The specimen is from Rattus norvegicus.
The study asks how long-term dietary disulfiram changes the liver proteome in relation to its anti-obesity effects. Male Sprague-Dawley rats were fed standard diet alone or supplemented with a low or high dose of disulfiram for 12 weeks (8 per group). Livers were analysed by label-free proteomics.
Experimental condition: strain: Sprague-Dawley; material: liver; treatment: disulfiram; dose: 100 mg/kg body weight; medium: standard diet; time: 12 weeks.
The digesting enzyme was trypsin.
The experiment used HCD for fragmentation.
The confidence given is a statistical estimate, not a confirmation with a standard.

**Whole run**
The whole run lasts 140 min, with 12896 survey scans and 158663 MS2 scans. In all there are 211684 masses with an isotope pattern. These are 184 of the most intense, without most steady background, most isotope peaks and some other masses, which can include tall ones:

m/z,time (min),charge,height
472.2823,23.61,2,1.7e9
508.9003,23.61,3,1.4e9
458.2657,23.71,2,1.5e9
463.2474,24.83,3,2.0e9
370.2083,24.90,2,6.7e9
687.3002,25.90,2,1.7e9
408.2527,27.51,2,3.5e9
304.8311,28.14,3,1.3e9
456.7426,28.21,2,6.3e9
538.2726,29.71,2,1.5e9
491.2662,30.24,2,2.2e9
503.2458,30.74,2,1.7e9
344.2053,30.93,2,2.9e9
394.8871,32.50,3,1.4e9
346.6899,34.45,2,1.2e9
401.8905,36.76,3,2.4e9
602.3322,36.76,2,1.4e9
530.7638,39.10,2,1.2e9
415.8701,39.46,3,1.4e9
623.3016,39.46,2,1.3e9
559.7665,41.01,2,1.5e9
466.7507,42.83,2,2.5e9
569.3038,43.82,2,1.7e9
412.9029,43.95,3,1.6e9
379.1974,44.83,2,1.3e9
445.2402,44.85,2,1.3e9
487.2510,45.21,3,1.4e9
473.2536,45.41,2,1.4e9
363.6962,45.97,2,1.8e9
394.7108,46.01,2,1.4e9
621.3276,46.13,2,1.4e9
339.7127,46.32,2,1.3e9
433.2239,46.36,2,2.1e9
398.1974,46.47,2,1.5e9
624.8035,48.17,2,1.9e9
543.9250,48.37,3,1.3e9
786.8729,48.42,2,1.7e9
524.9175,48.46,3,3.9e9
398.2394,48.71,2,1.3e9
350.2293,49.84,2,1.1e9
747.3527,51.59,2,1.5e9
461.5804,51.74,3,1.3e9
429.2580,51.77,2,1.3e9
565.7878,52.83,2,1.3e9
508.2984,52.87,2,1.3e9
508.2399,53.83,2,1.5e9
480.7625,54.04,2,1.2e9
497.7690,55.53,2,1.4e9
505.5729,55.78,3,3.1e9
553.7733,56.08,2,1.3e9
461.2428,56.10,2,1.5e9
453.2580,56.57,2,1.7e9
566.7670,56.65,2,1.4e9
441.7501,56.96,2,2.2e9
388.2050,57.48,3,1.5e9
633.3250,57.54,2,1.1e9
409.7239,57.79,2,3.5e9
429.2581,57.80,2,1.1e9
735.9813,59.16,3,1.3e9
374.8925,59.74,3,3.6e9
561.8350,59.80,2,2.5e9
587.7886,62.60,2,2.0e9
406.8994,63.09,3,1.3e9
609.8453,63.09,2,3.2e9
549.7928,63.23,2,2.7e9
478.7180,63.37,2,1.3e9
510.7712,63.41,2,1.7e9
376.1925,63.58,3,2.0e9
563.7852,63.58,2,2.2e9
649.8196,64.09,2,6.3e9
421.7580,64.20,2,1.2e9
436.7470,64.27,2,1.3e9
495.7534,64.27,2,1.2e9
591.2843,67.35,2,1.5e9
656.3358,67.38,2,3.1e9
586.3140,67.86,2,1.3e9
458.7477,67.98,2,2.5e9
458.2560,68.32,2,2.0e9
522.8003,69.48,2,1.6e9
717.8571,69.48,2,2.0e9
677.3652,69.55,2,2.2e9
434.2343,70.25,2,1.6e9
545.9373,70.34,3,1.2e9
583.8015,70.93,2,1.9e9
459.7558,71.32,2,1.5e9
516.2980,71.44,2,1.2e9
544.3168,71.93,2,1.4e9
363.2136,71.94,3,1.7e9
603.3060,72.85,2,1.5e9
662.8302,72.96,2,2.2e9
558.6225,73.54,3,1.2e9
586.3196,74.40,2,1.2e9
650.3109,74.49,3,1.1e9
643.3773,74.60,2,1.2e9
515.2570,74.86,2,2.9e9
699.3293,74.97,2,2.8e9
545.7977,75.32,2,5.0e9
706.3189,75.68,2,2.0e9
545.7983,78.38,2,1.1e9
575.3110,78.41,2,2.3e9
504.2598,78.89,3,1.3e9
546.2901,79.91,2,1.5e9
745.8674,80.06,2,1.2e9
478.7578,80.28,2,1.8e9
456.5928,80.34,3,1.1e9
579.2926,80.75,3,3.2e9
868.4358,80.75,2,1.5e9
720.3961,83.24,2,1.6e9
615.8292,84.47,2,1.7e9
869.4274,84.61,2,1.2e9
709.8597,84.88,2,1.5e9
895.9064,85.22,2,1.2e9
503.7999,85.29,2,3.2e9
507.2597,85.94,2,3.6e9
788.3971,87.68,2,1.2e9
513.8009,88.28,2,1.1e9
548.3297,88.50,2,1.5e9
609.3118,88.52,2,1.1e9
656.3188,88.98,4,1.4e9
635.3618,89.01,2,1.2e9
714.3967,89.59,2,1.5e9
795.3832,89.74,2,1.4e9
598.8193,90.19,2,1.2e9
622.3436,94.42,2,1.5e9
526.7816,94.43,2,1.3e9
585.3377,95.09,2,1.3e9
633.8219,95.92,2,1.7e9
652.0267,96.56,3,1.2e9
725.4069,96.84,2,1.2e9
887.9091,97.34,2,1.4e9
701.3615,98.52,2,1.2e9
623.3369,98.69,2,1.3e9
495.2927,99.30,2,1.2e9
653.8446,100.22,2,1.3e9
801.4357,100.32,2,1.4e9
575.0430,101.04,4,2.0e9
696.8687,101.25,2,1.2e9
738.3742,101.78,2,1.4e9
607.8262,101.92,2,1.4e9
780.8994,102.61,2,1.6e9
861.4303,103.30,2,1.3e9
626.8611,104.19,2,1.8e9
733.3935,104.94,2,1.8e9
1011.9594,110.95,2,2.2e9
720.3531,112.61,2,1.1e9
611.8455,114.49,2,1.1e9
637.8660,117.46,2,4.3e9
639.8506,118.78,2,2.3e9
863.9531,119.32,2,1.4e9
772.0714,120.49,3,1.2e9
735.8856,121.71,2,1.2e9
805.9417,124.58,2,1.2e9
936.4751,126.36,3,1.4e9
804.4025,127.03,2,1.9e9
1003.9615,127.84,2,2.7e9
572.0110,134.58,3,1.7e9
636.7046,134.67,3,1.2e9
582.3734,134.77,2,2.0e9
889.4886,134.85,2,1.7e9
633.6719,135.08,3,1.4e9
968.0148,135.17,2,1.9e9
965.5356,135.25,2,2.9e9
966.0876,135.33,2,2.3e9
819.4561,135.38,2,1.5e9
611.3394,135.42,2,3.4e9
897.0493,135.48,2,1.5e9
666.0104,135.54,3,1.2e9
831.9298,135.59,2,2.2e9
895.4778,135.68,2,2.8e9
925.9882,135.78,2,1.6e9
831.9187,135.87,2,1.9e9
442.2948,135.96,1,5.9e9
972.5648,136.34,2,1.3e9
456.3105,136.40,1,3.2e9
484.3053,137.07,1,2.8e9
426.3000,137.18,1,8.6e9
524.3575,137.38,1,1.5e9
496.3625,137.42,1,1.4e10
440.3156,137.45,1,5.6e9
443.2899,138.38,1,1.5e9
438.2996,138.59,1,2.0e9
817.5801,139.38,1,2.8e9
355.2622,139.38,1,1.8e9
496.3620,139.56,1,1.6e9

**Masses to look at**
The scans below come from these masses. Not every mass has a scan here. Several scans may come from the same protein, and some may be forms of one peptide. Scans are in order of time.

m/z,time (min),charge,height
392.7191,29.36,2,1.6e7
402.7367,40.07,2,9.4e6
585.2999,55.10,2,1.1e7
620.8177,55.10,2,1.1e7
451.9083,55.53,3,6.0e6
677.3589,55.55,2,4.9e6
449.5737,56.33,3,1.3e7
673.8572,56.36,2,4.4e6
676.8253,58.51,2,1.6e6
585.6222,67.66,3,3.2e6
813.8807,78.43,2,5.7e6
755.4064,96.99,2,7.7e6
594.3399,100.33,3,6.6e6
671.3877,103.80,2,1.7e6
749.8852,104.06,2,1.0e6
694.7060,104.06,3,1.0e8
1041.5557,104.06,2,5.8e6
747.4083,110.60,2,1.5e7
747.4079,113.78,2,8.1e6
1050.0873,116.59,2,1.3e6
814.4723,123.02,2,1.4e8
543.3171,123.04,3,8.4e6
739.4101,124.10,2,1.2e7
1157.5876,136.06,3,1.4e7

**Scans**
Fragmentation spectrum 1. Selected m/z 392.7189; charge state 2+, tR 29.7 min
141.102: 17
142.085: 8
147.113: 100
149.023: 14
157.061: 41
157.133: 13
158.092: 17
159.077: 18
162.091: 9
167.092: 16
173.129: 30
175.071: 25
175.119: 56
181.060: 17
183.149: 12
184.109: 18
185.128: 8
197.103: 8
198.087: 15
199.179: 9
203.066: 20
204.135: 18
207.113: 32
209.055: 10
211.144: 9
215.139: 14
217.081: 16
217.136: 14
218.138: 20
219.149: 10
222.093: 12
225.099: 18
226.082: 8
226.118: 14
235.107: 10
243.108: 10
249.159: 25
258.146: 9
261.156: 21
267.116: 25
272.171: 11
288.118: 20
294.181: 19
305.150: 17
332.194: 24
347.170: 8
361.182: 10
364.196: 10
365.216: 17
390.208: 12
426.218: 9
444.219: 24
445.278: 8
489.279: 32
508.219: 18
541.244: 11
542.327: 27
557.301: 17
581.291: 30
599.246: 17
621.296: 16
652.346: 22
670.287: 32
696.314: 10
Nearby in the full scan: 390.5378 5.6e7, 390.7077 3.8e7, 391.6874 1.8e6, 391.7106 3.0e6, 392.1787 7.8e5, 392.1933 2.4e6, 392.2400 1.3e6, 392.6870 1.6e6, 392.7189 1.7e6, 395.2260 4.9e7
Peak labels: 147.113 (y1), 225.099 (b2-H2O), 226.082 (b2-NH3), 243.108 (b2), 261.156 (y2), 332.194 (y3), 445.278 (y4), 542.327 (y5), 621.296 (b6-NH3)
Proposed peptide: QNPLANK [high]

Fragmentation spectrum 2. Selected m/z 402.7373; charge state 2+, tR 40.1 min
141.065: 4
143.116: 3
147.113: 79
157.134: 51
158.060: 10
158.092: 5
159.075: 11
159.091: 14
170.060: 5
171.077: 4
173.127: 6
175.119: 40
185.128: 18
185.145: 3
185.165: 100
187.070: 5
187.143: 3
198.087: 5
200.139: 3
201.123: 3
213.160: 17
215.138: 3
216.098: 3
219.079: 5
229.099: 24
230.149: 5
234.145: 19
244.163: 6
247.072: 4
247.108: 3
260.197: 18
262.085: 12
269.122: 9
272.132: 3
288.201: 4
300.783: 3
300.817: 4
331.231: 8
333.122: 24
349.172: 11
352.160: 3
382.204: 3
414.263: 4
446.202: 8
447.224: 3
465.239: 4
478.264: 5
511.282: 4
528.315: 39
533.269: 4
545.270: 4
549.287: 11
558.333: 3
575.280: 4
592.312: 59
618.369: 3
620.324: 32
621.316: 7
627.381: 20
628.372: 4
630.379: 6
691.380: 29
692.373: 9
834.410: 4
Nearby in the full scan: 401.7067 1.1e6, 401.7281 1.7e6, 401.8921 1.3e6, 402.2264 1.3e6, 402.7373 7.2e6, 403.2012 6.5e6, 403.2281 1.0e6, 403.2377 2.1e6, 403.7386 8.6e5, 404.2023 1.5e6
Peak labels: 147.113 (y1), 185.165 (a2), 213.160 (b2), 260.197 (y2), 331.231 (y3), 333.122 (NM(+15.99)A internal), 478.264 (y4), 528.315 (y5-CH4SO), 545.270 (b5), 575.280 (y5-NH3), 592.312 (y5), 627.381 (y6-CH4SO), 691.380 (y6)
Proposed peptide: LVNM(+15.99)ALK [high]

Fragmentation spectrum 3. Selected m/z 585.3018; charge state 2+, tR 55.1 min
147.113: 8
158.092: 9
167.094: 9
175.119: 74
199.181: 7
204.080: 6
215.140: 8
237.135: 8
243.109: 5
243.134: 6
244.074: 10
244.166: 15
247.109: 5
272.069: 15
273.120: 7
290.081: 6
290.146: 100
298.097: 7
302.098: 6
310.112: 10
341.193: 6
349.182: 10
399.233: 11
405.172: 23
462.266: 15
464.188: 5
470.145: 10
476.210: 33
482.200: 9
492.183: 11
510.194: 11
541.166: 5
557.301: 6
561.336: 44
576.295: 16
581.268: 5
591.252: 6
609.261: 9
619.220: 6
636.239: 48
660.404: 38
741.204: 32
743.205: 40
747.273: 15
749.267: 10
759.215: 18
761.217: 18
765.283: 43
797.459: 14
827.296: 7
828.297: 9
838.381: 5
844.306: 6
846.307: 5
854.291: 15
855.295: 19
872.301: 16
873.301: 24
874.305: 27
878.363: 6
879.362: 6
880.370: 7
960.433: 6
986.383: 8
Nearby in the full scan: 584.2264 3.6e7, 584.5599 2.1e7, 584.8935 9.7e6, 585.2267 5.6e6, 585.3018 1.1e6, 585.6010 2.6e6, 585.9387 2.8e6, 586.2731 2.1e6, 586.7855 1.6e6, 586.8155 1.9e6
Peak labels: 158.092 (y1-NH3), 175.119 (y1), 302.098 (b3), 349.182 (y3), 399.233 (y7^2), 462.266 (y4), 482.200 (a5), 492.183 (b5-H2O), 510.194 (b5), 561.336 (y5), 576.295 (p-H2O^2), 581.268 (a6), 591.252 (b6-H2O), 609.261 (b6), 660.404 (y6), 797.459 (y7)
Proposed peptide: EDGAHVVISSR [high]

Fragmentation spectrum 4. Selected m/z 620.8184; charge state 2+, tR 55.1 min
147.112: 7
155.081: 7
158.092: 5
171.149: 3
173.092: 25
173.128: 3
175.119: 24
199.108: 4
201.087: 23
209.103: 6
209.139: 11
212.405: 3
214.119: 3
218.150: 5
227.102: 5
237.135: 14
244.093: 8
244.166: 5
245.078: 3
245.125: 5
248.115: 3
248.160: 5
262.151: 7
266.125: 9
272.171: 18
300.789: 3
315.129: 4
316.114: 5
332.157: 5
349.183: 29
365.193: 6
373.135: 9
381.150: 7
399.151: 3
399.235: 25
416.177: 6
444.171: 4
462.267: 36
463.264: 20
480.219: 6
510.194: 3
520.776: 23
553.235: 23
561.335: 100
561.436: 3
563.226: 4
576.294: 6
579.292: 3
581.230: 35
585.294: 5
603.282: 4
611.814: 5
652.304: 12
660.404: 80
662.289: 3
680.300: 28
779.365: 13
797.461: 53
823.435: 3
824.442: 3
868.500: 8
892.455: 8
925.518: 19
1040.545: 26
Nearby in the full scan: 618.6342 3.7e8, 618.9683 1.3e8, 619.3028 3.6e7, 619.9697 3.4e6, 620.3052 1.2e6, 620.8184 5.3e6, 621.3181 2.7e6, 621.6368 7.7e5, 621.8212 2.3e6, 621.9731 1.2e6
Relative to scan 3, this peptide measures about 71.03 Da heavier. The two peak together, so the shorter may have broken off the longer in the ion source. The peaks in common include that scan's y1, y3, y4, y5, y6, y7 and y7^2. Shifted by that mass: that scan's b3 to 373.135 (b4 here), b5 to 581.230 (b6 here), b6 to 680.300 (b7 here).
Peak labels: 158.092 (y1-NH3), 173.092 (a2), 175.119 (y1), 201.087 (b2), 209.103 (AH internal), 209.139 (HV-CO internal), 237.135 (HV internal), 244.093 (DGA internal), 245.078 (ED internal), 245.125 (y2-NH3), 262.151 (y2), 266.125 (GAH internal), 316.114 (b3), 332.157 (y3-NH3), 349.183 (y3), 365.193 (GAHV internal), 373.135 (b4), 381.150 (DGAH internal), 399.235 (y7^2), 416.177 (a5), 444.171 (b5), 462.267 (y4), 463.264 (y9^2), 520.776 (y10^2), 553.235 (a6), 561.335 (y5), 563.226 (b6-H2O), 576.294 (y11-H2O^2), 581.230 (b6), 585.294 (y11^2), 611.814 (p-H2O^2), 652.304 (a7), 660.404 (y6), 662.289 (b7-H2O), 680.300 (b7), 779.365 (b8), 797.461 (y7), 868.500 (y8), 892.455 (b9), 925.518 (y9), 1040.545 (y10)
Proposed peptide: AEDGAHVVISSR [high]

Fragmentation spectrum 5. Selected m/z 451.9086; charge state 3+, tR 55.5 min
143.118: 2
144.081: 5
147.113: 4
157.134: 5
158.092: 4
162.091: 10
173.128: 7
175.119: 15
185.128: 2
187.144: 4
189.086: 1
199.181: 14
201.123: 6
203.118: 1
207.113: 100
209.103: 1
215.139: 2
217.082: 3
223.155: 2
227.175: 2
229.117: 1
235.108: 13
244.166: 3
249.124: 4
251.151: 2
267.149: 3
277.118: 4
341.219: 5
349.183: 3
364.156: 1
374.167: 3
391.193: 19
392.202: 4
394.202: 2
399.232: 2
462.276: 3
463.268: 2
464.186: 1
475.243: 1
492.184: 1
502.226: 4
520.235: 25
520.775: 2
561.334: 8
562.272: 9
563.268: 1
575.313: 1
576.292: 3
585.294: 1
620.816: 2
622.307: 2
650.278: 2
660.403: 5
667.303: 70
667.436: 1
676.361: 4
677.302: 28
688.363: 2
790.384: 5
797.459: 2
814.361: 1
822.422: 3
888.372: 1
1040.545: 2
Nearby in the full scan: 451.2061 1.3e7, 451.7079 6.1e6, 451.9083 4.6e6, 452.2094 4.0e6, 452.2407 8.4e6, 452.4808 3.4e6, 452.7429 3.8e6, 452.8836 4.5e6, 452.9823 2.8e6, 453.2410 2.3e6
Relative to scan 4, this peptide measures about 113.08 Da heavier. The peaks in common include scan 4's y5, y6, y7, y7^2, y9^2, y10, y10^2 and y11^2.
Peak labels: 157.134 (a2), 158.092 (y1-NH3), 175.119 (y1), 185.128 (b2), 349.183 (y3), 399.232 (y7^2), 463.268 (y9^2), 520.775 (y10^2), 561.334 (y5), 576.292 (y11-H2O^2), 585.294 (y11^2), 620.816 (y12^2), 660.403 (y6), 797.459 (y7), 1040.545 (y10)
Proposed peptide: LAEDGAHVVISSR [fairly high]

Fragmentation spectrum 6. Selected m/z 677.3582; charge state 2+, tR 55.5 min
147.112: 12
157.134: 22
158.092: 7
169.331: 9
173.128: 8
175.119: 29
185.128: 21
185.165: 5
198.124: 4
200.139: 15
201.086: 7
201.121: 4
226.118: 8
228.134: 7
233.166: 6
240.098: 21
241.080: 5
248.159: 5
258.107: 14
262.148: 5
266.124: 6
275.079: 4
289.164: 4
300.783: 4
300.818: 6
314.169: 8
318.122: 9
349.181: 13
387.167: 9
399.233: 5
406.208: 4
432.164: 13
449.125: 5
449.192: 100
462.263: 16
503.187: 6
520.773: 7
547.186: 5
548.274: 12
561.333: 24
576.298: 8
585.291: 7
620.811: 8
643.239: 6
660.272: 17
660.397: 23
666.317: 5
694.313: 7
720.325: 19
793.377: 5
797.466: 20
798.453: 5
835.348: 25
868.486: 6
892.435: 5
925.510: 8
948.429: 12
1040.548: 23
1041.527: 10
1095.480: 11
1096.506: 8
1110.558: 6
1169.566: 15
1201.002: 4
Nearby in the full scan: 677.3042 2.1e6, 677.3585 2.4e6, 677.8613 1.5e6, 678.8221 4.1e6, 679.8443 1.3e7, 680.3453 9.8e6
Same neutral mass as scan 5, at another charge and at about the same time. Shared peaks include scan 5's y5, y6, y7, y7^2, y10, y10^2, y11^2 and y12^2.
Peak labels: 157.134 (a2), 158.092 (y1-NH3), 175.119 (y1), 185.128 (b2), 262.148 (y2), 266.124 (GAH internal), 314.169 (b3), 349.181 (y3), 399.233 (y7^2), 462.263 (y4), 520.773 (y10^2), 561.333 (y5), 576.298 (y11-H2O^2), 585.291 (y11^2), 620.811 (y12^2), 660.397 (y6), 666.317 (a7), 694.313 (b7), 793.377 (b8), 797.466 (y7), 868.486 (y8), 892.435 (b9), 925.510 (y9), 1040.548 (y10), 1169.566 (y11)
Proposed peptide: LAEDGAHVVISSR [high]

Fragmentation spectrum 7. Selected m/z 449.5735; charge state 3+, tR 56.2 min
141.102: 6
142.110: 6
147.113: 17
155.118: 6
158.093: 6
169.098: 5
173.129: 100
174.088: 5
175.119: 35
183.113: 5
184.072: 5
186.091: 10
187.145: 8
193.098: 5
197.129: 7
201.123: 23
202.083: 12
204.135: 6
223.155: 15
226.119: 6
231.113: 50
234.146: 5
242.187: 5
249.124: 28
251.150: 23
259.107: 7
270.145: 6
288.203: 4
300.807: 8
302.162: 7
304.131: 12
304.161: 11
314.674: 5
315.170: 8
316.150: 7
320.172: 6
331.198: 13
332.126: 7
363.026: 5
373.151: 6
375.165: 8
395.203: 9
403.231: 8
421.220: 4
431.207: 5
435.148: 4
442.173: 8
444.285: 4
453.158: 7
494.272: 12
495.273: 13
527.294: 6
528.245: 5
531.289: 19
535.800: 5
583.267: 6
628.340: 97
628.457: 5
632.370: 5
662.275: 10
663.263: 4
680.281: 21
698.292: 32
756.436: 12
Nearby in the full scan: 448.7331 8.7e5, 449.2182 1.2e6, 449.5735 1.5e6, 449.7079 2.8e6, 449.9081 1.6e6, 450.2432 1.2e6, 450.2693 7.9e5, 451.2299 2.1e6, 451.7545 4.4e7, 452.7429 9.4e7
Peak labels: 158.093 (y1-NH3), 175.119 (y1), 226.119 (PGA internal), 249.124 (a2), 259.107 (b2-H2O), 304.161 (y2), 314.674 (y6^2), 373.151 (b3-H2O), 403.231 (y3), 531.289 (y5), 535.800 (y10^2), 628.340 (y6), 756.436 (y7)
Proposed peptide: EFNSIKPGAVER [high]

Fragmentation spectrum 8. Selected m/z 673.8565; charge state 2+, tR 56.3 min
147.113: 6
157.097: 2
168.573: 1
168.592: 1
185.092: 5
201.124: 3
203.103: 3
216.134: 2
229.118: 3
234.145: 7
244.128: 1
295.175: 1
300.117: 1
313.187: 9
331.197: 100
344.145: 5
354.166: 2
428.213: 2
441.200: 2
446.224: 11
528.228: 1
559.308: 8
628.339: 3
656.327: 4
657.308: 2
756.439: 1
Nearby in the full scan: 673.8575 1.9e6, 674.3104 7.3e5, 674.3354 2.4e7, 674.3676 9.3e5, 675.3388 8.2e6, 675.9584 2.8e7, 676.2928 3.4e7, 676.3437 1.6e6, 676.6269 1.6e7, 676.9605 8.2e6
Peak labels: 628.339 (y6), 756.439 (y7)
Proposed peptide: EFNSIKPGAVER [low]

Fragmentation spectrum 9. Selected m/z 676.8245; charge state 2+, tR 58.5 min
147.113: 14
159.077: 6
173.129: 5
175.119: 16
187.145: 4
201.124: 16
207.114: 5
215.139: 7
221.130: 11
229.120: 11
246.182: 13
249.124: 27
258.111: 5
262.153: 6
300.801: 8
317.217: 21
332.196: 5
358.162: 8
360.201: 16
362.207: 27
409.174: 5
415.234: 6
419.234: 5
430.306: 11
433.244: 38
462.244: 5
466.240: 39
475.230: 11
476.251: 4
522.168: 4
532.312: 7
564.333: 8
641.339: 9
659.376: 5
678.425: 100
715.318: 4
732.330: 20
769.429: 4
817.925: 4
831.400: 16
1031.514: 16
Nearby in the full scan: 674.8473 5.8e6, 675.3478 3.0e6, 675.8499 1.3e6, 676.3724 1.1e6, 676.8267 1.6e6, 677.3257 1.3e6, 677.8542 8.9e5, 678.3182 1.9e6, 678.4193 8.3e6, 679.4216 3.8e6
Peak labels: 159.077 (b2), 175.119 (y1), 360.201 (y3), 409.174 (b4), 475.230 (y4), 732.330 (y6), 831.400 (y7), 1031.514 (y9)
Proposed peptide: TGYSLVQEN(+0.98)GQR [high]

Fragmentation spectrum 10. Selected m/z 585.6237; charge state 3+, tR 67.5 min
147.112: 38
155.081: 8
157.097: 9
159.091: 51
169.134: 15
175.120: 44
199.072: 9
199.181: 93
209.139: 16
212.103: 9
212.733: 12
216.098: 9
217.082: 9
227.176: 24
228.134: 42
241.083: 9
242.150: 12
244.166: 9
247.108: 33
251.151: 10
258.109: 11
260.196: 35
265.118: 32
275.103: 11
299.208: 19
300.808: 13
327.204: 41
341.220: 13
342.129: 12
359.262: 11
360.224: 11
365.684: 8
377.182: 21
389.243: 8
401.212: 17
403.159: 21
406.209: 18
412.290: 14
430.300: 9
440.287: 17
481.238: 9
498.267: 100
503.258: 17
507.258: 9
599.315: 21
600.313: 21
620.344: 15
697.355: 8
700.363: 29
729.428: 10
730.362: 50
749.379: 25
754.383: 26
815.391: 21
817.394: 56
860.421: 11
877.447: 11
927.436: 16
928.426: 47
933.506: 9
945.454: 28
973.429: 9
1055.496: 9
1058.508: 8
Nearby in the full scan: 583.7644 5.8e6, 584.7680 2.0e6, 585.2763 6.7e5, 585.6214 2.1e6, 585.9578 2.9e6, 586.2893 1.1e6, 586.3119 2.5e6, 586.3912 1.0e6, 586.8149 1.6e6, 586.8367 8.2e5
Peak labels: 159.091 (immonium W), 175.120 (y1), 212.103 (GGP internal), 401.212 (y3), 403.159 (WDT internal), 406.209 (b4), 481.238 (y4-NH3), 498.267 (y4), 503.258 (b5), 599.315 (y5), 600.313 (b6), 697.355 (b7), 700.363 (y6), 754.383 (b8), 815.391 (y7), 1055.496 (b10), 1058.508 (y9)
Proposed peptide: KYGGPPPGWDTTPPER [high]
Probably mixed in: LIQSPEDLEK, 2+, precursor 586.31. Ions: 147.112 (y1), 227.176 (b2), 389.243 (y3), 730.362 (y6), 817.394 (y7), 945.454 (y8)

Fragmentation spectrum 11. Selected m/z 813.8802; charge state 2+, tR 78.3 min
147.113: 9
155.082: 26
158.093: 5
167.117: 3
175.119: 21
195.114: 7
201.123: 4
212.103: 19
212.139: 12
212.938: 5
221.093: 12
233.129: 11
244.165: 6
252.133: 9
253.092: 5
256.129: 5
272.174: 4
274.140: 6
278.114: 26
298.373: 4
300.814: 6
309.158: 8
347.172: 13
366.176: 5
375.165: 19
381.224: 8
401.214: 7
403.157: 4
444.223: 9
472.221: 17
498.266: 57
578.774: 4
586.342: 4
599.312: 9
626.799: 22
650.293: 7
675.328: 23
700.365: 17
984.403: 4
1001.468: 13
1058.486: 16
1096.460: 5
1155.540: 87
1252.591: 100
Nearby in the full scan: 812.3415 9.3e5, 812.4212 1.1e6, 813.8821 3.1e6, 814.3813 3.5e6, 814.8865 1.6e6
Against scan 10, the neutral mass is about 128.10 Da lighter. Recurring here: that scan's y1, y3, y4, y5, y6 and y9. Shifted by that mass: scan 10's b4 to 278.114 (b3 here), b5 to 375.165 (b4 here), b6 to 472.221 (b5 here).
Peak labels: 155.082 (GP internal), 158.093 (y1-NH3), 167.117 (PP-CO internal), 175.119 (y1), 195.114 (PP internal), 212.103 (GGP internal), 221.093 (b2), 252.133 (GPP internal), 278.114 (b3), 309.158 (GGPP internal), 347.172 (a4), 375.165 (b4), 401.214 (y3), 444.223 (a5), 472.221 (b5), 498.266 (y4), 599.312 (y5), 626.799 (y11^2), 650.293 (PPPGWD internal), 675.328 (y12^2), 700.365 (y6), 1001.468 (y8), 1058.486 (y9), 1155.540 (y10), 1252.591 (y11)
Proposed peptide: YGGPPPGWDTTPPER [high]

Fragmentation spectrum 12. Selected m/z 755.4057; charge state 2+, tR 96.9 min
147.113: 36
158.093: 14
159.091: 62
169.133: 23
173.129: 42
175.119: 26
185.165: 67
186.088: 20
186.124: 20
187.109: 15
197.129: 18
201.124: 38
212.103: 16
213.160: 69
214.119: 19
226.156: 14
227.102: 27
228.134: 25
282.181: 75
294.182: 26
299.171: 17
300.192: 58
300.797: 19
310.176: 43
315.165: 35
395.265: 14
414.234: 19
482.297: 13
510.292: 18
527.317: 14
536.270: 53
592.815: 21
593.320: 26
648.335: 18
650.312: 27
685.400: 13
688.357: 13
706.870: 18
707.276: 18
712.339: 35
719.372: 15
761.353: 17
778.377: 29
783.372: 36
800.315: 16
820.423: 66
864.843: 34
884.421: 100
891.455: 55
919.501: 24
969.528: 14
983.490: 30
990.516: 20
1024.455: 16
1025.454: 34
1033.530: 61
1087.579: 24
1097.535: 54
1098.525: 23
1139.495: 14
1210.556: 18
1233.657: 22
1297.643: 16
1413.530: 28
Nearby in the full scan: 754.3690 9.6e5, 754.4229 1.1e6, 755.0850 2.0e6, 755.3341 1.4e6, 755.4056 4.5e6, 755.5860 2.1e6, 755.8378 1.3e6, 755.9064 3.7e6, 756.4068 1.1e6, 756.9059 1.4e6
Peak labels: 147.113 (y1), 185.165 (a2), 213.160 (b2), 282.181 (b3-H2O), 300.192 (b3), 315.165 (SIN internal), 395.265 (b4-H2O), 414.234 (SINV internal), 510.292 (b5-NH3), 527.317 (b5), 648.335 (y6-CH4SO), 712.339 (y6), 719.372 (y7-CH4SO), 783.372 (y7), 820.423 (y8-CH4SO), 884.421 (y8), 983.490 (y9), 1033.530 (y10-CH4SO), 1097.535 (y10), 1233.657 (y12-CH4SO), 1297.643 (y12)
Proposed peptide: VLSINVTASAM(+15.99)M(+15.99)IK [high]

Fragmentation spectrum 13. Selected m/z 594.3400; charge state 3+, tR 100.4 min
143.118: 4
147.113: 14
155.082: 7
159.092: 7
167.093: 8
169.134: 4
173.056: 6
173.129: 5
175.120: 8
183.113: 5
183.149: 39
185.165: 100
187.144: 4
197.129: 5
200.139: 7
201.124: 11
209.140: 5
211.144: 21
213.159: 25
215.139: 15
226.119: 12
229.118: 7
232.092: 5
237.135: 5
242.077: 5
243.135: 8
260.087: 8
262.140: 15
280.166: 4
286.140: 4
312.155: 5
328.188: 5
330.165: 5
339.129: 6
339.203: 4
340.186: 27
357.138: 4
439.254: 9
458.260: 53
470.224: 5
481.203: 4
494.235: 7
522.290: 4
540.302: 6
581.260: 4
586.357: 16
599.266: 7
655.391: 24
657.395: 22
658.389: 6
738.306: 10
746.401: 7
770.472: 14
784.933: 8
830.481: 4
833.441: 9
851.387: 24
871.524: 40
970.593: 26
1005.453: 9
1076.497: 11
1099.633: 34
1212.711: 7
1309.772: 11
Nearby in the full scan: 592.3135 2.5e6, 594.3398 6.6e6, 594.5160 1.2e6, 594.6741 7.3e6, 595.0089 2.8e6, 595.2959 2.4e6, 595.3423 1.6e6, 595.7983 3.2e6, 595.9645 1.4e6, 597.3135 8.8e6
Peak labels: 147.113 (y1), 169.134 (PV-CO internal), 173.056 (DG internal), 173.129 (VT-CO internal), 183.113 (VT-H2O internal), 183.149 (PI-CO internal), 185.165 (a2), 187.144 (TL-CO internal), 197.129 (PV internal), 200.139 (AK internal), 201.124 (VT internal), 211.144 (PI internal), 213.159 (b2), 215.139 (TL internal), 229.118 (LD internal), 242.077 (DGS-H2O internal), 243.135 (IE internal), 260.087 (DGS internal), 262.140 (y2), 286.140 (LDG internal), 312.155 (PVD internal), 328.188 (b3), 330.165 (EVT internal), 340.186 (PIE internal), 357.138 (DGSP internal), 439.254 (PIEV internal), 458.260 (y4), 540.302 (PIEVT internal), 586.357 (y5), 655.391 (y12^2), 657.395 (y6), 770.472 (y7), 784.933 (y15^2), 871.524 (y8), 970.593 (y9), 1099.633 (y10), 1212.711 (y11), 1309.772 (y12)
Proposed peptide: VLDGSPIEVTLAKPVDK [high]

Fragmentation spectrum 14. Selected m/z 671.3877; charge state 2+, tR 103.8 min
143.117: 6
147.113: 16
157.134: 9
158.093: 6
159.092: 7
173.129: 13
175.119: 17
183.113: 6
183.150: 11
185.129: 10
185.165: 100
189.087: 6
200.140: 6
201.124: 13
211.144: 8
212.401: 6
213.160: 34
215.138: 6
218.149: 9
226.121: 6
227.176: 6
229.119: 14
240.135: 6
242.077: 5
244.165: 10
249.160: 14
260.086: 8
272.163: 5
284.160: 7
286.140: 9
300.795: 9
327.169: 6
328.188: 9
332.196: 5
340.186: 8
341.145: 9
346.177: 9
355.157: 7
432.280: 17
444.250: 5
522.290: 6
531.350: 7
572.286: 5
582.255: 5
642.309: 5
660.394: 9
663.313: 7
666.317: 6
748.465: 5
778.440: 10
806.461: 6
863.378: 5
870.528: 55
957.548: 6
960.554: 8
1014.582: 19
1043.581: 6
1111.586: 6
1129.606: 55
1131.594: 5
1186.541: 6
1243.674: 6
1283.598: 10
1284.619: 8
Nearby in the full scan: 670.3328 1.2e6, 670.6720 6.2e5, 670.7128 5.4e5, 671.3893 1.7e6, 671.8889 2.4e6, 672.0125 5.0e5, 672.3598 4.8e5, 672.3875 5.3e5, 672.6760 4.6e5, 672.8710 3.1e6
Compared with scan 13, the neutral mass is about 439.24 Da lighter. The peaks in common include scan 13's b2, b3 and y1. Shifted by that mass: that scan's y8 to 432.280 (y4 here), y9 to 531.350 (y5 here), y10 to 660.394 (y6 here), y12 to 870.528 (y8 here).
Peak labels: 147.113 (y1), 157.134 (LA-CO internal), 183.150 (PI-CO internal), 185.129 (LA internal), 185.165 (a2), 200.140 (y2-H2O), 201.124 (y2-NH3), 211.144 (PI internal), 213.160 (b2), 215.138 (TL internal), 218.149 (y2), 229.119 (LD internal), 242.077 (DGS-H2O internal), 260.086 (DGS internal), 286.140 (LDG internal), 328.188 (b3), 340.186 (PIE internal), 432.280 (y4), 531.350 (y5), 660.394 (y6), 870.528 (y8), 1014.582 (y10), 1129.606 (y11)
Proposed peptide: VLDGSPIEVTLAK [high]

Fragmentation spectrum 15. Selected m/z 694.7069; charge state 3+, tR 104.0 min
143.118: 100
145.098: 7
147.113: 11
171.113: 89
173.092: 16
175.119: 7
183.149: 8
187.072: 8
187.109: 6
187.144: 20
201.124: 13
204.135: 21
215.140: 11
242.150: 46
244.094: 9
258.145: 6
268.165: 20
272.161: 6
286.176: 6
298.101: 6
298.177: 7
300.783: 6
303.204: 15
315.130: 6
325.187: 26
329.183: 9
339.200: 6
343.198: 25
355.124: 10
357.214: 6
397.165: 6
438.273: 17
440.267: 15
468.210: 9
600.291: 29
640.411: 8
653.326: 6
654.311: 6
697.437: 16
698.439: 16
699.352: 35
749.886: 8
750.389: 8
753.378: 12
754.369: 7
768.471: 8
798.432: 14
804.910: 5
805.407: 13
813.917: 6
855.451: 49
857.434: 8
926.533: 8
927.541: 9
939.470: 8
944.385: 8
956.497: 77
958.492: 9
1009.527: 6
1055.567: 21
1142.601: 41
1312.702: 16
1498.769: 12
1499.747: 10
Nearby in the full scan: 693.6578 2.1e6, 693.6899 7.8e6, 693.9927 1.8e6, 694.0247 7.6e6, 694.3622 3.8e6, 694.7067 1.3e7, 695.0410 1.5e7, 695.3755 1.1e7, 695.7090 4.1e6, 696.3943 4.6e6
Peak labels: 143.118 (a2), 145.098 (AT-CO internal), 147.113 (y1), 171.113 (b2), 173.092 (AT internal), 187.072 (GE internal), 187.109 (y2-NH3), 187.144 (TL-CO internal), 201.124 (LS internal), 204.135 (y2), 215.140 (TL internal), 242.150 (b3), 244.094 (GEG internal), 258.145 (GLS internal), 272.161 (VAT internal), 286.176 (y3-NH3), 303.204 (y3), 315.130 (QGE internal), 325.187 (b4-H2O), 343.198 (b4), 357.214 (GLSV internal), 397.165 (VC(+57.02)H internal), 438.273 (b5-H2O), 440.267 (y4), 600.291 (y5), 749.886 (y15^2), 750.389 (y15^2 13C), 753.378 (b8-NH3), 798.432 (y7), 804.910 (y16-H2O^2), 805.407 (y16-NH3^2), 813.917 (y16^2), 855.451 (y8), 939.470 (y9-NH3), 956.497 (y9), 1009.527 (b11-H2O), 1055.567 (y10), 1142.601 (y11), 1312.702 (y13), 1498.769 (y15)
Proposed peptide: AVATLQGEGLSVTGVVC(+57.02)HVGK [high]

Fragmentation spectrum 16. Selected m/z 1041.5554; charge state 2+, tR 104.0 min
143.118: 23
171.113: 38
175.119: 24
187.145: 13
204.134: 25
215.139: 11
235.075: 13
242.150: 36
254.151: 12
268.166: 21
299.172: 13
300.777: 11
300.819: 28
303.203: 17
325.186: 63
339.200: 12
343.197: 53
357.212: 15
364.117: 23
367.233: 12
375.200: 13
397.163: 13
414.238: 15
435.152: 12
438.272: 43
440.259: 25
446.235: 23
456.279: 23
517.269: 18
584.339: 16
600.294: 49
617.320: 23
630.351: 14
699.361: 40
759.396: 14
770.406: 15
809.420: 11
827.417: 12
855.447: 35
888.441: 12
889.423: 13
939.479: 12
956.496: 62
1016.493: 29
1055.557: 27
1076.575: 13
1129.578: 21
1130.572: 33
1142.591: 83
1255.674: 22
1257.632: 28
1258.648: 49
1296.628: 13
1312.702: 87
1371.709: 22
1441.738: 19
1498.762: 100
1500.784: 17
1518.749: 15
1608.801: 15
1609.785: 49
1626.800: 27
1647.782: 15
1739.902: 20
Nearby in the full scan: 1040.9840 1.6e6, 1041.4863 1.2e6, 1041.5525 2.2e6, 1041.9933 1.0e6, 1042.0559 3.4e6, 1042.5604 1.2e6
The same neutral mass as scan 15, at another charge and at about the same time. Recurring here: scan 15's y4, y5, y8, y9, y10, y11, y13 and y15.
Peak labels: 143.118 (a2), 171.113 (b2), 187.145 (TL-CO internal), 204.134 (y2), 215.139 (TL internal), 242.150 (b3), 299.172 (LQG internal), 303.203 (y3), 325.186 (b4-H2O), 343.197 (b4), 357.212 (GLSV internal), 397.163 (VC(+57.02)H internal), 438.272 (b5-H2O), 440.259 (y4), 456.279 (b5), 584.339 (b6), 600.294 (y5), 699.361 (y6), 770.406 (b8), 809.420 (b9-H2O), 827.417 (b9), 855.447 (y8), 939.479 (y9-NH3), 956.496 (y9), 1055.557 (y10), 1142.591 (y11), 1255.674 (y12), 1312.702 (y13), 1441.738 (y14), 1498.762 (y15), 1608.801 (y16-H2O), 1609.785 (y16-NH3), 1626.800 (y16), 1739.902 (y17)
Proposed peptide: AVATLQGEGLSVTGVVC(+57.02)HVGK [high]

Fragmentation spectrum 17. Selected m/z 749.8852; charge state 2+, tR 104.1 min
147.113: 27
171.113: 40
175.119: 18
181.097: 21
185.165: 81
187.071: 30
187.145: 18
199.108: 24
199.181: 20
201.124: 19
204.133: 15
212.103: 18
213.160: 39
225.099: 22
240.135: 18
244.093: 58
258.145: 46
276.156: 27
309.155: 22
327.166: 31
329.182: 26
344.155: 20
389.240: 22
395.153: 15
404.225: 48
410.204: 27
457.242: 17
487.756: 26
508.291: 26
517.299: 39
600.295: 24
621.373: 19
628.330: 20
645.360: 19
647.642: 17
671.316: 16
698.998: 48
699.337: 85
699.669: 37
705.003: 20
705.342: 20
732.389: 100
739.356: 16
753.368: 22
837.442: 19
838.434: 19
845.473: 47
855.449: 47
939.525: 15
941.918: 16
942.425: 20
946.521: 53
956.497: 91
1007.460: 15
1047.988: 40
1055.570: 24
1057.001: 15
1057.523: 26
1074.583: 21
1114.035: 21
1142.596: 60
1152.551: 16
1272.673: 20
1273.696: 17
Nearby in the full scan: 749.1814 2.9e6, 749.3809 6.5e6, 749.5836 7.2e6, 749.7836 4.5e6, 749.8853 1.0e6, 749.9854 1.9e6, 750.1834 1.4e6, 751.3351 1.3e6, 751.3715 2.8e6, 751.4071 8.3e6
Compared with scan 16, the neutral mass is about 583.34 Da lighter. Recurring here: that scan's y2, y5, y8, y9, y10 and y11. Shifted by that mass: scan 16's b8 to 187.071 (b2 here).
Peak labels: 147.113 (y1), 187.071 (b2), 204.133 (y2), 240.135 (GLS-H2O internal), 244.093 (b3), 258.145 (GLS internal), 600.295 (y5), 855.449 (y8), 956.497 (y9), 1055.570 (y10), 1142.596 (y11)
Proposed peptide: GEGLSVTGVVC(+57.02)HVGK [high]

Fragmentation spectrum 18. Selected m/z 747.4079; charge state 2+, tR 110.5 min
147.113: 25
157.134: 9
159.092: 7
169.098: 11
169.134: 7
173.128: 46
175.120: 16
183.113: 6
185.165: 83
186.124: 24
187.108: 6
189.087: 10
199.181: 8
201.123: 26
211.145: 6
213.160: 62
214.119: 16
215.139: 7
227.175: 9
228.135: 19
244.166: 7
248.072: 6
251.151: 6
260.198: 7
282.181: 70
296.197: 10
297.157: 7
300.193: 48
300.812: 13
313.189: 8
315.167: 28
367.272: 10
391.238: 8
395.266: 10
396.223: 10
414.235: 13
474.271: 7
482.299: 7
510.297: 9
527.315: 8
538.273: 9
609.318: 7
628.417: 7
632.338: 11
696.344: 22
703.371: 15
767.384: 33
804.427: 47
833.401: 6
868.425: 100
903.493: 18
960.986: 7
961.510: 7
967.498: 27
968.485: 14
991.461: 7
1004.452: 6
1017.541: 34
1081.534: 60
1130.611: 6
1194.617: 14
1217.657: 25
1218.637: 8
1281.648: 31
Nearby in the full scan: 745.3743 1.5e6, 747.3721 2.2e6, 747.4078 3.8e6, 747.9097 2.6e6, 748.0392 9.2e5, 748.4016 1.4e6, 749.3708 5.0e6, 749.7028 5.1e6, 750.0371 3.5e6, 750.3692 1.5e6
Relative to scan 12, this peptide measures about 16.00 Da lighter. Shared peaks include scan 12's b2, b3, b5 and y1. Moved by the same mass: that scan's y6 to 696.344, y7 to 767.384, y8 to 868.425, y9 to 967.498, y10 to 1081.534.
Peak labels: 147.113 (y1), 173.128 (LS-CO internal), 183.113 (LS-H2O internal), 185.165 (a2), 186.124 (NV-CO internal), 201.123 (LS internal), 213.160 (b2), 214.119 (NV internal), 228.135 (IN internal), 260.198 (y2), 282.181 (b3-H2O), 297.157 (SIN-H2O internal), 300.193 (b3), 315.167 (SIN internal), 391.238 (y3), 395.266 (b4-H2O), 414.235 (SINV internal), 510.297 (b5-NH3), 527.315 (b5), 538.273 (y4), 609.318 (y5), 632.338 (y12-H2O^2), 696.344 (y6), 767.384 (y7), 804.427 (y8-CH4SO), 868.425 (y8), 903.493 (y9-CH4SO), 967.498 (y9), 1017.541 (y10-CH4SO), 1081.534 (y10), 1194.617 (y11), 1217.657 (y12-CH4SO), 1281.648 (y12)
Proposed peptide: VLSINVTASAM(+15.99)MIK [fairly high]; or VLSINVTASAMM(+15.99)IK [very low]
Positional isomers that this scan does not fully resolve.

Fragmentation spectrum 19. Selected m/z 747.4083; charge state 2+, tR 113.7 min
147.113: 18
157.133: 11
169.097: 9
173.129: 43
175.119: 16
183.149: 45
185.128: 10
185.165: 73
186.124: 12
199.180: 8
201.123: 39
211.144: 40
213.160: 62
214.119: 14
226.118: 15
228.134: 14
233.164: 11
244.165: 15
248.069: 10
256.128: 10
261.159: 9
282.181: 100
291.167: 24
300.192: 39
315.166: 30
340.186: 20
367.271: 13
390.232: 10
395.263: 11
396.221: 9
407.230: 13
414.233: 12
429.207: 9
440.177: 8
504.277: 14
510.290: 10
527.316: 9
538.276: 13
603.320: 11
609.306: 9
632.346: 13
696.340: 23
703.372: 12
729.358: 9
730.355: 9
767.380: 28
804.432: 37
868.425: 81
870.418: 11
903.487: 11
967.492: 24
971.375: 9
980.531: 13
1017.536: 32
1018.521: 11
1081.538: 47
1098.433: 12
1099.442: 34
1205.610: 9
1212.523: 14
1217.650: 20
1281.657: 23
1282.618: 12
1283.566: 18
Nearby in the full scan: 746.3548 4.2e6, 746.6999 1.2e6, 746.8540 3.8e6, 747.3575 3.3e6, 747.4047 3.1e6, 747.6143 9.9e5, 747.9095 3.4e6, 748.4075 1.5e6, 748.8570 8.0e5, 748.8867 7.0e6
The same precursor as scan 18, but 3 min later. A modification may sit on another residue here, which would move the fragments between the two sites. Shared peaks include scan 18's y4, y5, y6, y7, y8, y9, y10 and y12.
Peak labels: 147.113 (y1), 173.129 (LS-CO internal), 185.165 (a2), 186.124 (NV-CO internal), 201.123 (LS internal), 213.160 (b2), 214.119 (NV internal), 228.134 (IN internal), 282.181 (b3-H2O), 300.192 (b3), 315.166 (SIN internal), 395.263 (b4-H2O), 407.230 (y3), 414.233 (SINV internal), 510.290 (b5-NH3), 527.316 (b5), 538.276 (y4), 609.306 (y5), 632.346 (y6-CH4SO), 696.340 (y6), 767.380 (y7), 804.432 (y8-CH4SO), 868.425 (y8), 967.492 (y9), 1017.536 (y10-CH4SO), 1081.538 (y10), 1217.650 (y12-CH4SO), 1281.657 (y12)
Proposed peptide: VLSINVTASAMM(+15.99)IK [fairly high]

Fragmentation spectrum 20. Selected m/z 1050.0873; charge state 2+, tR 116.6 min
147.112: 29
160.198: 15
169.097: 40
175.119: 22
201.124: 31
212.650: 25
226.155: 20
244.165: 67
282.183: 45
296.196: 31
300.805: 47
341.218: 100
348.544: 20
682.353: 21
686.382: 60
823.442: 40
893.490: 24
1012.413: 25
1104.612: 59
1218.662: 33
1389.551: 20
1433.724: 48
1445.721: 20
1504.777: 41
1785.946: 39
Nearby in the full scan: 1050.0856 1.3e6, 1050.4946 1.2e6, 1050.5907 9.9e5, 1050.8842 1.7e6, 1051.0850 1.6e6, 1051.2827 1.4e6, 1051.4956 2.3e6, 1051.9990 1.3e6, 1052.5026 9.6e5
Peak labels: 147.112 (y1), 169.097 (PA internal), 201.124 (b2), 226.155 (y2-H2O), 244.165 (y2), 282.183 (IPA internal), 296.196 (b3-H2O), 341.218 (y3), 686.382 (y6), 823.442 (y7), 893.490 (y17^2), 1104.612 (y10), 1218.662 (y11), 1504.777 (y14), 1785.946 (y17)
Proposed peptide: VTIPALASQNPAIHPFTPPK [high]

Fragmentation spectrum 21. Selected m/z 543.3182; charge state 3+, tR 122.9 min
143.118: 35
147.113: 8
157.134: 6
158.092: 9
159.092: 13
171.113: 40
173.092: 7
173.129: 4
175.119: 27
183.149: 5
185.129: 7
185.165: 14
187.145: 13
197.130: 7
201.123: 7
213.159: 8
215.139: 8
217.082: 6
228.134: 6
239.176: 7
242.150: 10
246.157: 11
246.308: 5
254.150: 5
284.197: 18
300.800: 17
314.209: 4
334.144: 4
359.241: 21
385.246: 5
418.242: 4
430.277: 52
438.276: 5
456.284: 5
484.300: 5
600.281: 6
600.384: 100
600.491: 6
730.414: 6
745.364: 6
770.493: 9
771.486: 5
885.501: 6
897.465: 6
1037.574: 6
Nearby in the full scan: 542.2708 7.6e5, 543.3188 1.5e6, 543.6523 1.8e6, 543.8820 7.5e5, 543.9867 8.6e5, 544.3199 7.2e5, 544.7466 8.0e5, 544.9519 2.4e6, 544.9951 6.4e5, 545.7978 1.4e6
Peak labels: 143.118 (a2), 157.134 (AL-CO internal), 158.092 (y1-NH3), 171.113 (b2), 173.092 (TA internal), 173.129 (VT-CO internal), 175.119 (y1), 185.129 (AL internal), 185.165 (LV-CO internal), 201.123 (VT internal), 213.159 (LV internal), 217.082 (TD internal), 228.134 (GIG internal), 242.150 (GLA internal), 246.157 (y2), 284.197 (b3), 314.209 (LVT internal), 359.241 (y3), 385.246 (ALVT internal), 430.277 (y4), 600.384 (y6), 770.493 (y8), 897.465 (b10-H2O)
Proposed peptide: VALVTASTDGIGLAIAR [high]

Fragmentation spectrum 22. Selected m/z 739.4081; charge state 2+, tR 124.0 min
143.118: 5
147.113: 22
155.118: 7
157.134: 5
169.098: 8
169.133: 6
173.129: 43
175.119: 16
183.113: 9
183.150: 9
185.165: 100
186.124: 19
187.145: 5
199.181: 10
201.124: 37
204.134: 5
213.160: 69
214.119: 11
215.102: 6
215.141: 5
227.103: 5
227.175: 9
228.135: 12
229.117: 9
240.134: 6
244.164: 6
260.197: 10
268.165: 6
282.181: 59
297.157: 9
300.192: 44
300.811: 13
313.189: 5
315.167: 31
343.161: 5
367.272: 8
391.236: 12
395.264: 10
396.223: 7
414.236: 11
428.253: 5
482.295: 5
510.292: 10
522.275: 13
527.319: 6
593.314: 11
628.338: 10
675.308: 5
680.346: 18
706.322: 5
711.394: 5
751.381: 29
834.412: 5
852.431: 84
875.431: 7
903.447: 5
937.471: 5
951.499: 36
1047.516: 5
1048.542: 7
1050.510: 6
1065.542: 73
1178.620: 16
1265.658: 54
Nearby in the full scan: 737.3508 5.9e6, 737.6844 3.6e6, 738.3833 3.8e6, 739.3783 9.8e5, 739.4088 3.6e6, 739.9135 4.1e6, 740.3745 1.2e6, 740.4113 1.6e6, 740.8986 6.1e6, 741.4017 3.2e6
Relative to scan 18, the neutral mass is about 16.00 Da lighter. Recurring here: that scan's b2, b3, b5, y1, y2 and y3. Moved by the same mass: scan 18's y4 to 522.275, y5 to 593.314, y6 to 680.346, y7 to 751.381, y8 to 852.431.
Peak labels: 147.113 (y1), 173.129 (LS-CO internal), 183.113 (LS-H2O internal), 185.165 (a2), 186.124 (NV-CO internal), 201.124 (LS internal), 213.160 (b2), 214.119 (NV internal), 228.135 (IN internal), 260.197 (y2), 282.181 (b3-H2O), 297.157 (SIN-H2O internal), 300.192 (b3), 315.167 (SIN internal), 391.236 (y3), 395.264 (b4-H2O), 414.236 (SINV internal), 428.253 (LSIN internal), 510.292 (b5-NH3), 522.275 (y4), 527.319 (b5), 593.314 (y5), 680.346 (y6), 751.381 (y7), 852.431 (y8), 951.499 (y9), 1065.542 (y10), 1178.620 (y11), 1265.658 (y12)
Proposed peptide: VLSINVTASAMMIK [high]

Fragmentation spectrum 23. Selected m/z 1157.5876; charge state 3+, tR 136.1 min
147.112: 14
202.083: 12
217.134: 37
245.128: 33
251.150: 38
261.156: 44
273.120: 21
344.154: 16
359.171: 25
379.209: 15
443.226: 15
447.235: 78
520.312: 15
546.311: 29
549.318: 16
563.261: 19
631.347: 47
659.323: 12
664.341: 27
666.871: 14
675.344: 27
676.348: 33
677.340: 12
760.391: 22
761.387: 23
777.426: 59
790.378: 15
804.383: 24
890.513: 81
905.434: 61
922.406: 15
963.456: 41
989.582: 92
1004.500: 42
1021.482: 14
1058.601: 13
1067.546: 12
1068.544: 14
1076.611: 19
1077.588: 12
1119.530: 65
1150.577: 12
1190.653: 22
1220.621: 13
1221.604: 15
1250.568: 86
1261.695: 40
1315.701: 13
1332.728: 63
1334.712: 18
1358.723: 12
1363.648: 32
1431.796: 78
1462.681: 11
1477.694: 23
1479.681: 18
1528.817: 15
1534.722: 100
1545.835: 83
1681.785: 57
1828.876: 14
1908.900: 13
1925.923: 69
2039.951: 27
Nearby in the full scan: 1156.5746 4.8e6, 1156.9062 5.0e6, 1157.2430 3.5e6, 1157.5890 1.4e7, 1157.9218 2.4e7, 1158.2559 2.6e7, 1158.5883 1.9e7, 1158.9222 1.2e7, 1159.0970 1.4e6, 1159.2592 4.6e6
Peak labels: 147.112 (y1), 202.083 (SN internal), 217.134 (PF-CO internal), 245.128 (PF internal), 251.150 (b2), 261.156 (y2), 273.120 (SNA internal), 344.154 (SNAA internal), 359.171 (NPF internal), 379.209 (b3), 447.235 (y3), 546.311 (y4), 549.318 (b5), 563.261 (PFFGN internal), 631.347 (b12^2), 664.341 (b6), 666.871 (b13^2), 675.344 (y5), 676.348 (PFFGNL internal), 760.391 (b7-NH3), 777.426 (b7), 804.383 (y6), 890.513 (b8), 905.434 (y7), 963.456 (y16^2), 989.582 (b9), 1004.500 (y8), 1058.601 (b10-H2O), 1076.611 (b10), 1119.530 (y9), 1190.653 (b11), 1250.568 (y10), 1261.695 (b12), 1315.701 (b13-NH3), 1332.728 (b13), 1363.648 (y11), 1431.796 (b14), 1477.694 (y12), 1528.817 (b15-NH3), 1534.722 (y13), 1545.835 (b15), 1681.785 (y14), 1828.876 (y15), 1908.900 (y16-NH3), 1925.923 (y16), 2039.951 (y17)
Proposed peptide: LHQGIDILVSNAAVNPFFGNLMDVTEEVWNK [high]

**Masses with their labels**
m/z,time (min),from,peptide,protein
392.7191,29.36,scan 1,QNPLANK,Dhrs4
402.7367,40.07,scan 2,LVNM(+15.99)ALK,Dhrs4
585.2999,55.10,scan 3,EDGAHVVISSR,Dhrs4
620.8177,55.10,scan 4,AEDGAHVVISSR,Dhrs4
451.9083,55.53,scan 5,LAEDGAHVVISSR,Dhrs4
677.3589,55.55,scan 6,LAEDGAHVVISSR,Dhrs4
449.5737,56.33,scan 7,EFNSIKPGAVER,A1cf
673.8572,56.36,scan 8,EFNSIKPGAVER (uncertain),"A1cf, if the peptide is right"
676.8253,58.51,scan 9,TGYSLVQEN(+0.98)GQR,A1cf
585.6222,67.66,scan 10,KYGGPPPGWDTTPPER,A1cf
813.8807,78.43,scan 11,YGGPPPGWDTTPPER,A1cf
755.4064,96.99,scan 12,VLSINVTASAM(+15.99)M(+15.99)IK,Dhrs4
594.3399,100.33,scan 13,VLDGSPIEVTLAKPVDK,A1cf
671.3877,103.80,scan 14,VLDGSPIEVTLAK,A1cf
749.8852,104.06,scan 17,GEGLSVTGVVC(+57.02)HVGK,Dhrs4
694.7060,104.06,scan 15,AVATLQGEGLSVTGVVC(+57.02)HVGK,Dhrs4
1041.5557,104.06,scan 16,AVATLQGEGLSVTGVVC(+57.02)HVGK,Dhrs4
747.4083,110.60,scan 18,VLSINVTASAM(+15.99)MIK (site uncertain),Dhrs4
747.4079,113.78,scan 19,VLSINVTASAMM(+15.99)IK,Dhrs4
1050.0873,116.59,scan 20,VTIPALASQNPAIHPFTPPK,A1cf
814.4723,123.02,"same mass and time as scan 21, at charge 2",VALVTASTDGIGLAIAR,Dhrs4
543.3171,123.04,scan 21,VALVTASTDGIGLAIAR,Dhrs4
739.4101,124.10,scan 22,VLSINVTASAMMIK,Dhrs4
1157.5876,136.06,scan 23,LHQGIDILVSNAAVNPFFGNLMDVTEEVWNK,Dhrs4

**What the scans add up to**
- Scans 1, 2, 3, 4, 5, 6, 12, 15, 16, 17, 18, 19, 21, 22 and 23: 10 peptides of Dehydrogenase/reductase SDR family member 4 (Dhrs4, Q8VID1). These scans cover residues 28-51, 53-65, 73-93 and 100-151 of its 279 residues.
- Scans 7, 9, 10, 11, 13, 14 and 20: 7 peptides of APOBEC1 complementation factor (A1cf, Q923K9). These scans cover residues 27-54, 250-261, 290-306 and 482-501 of its 594 residues. Scan 8 may belong here too.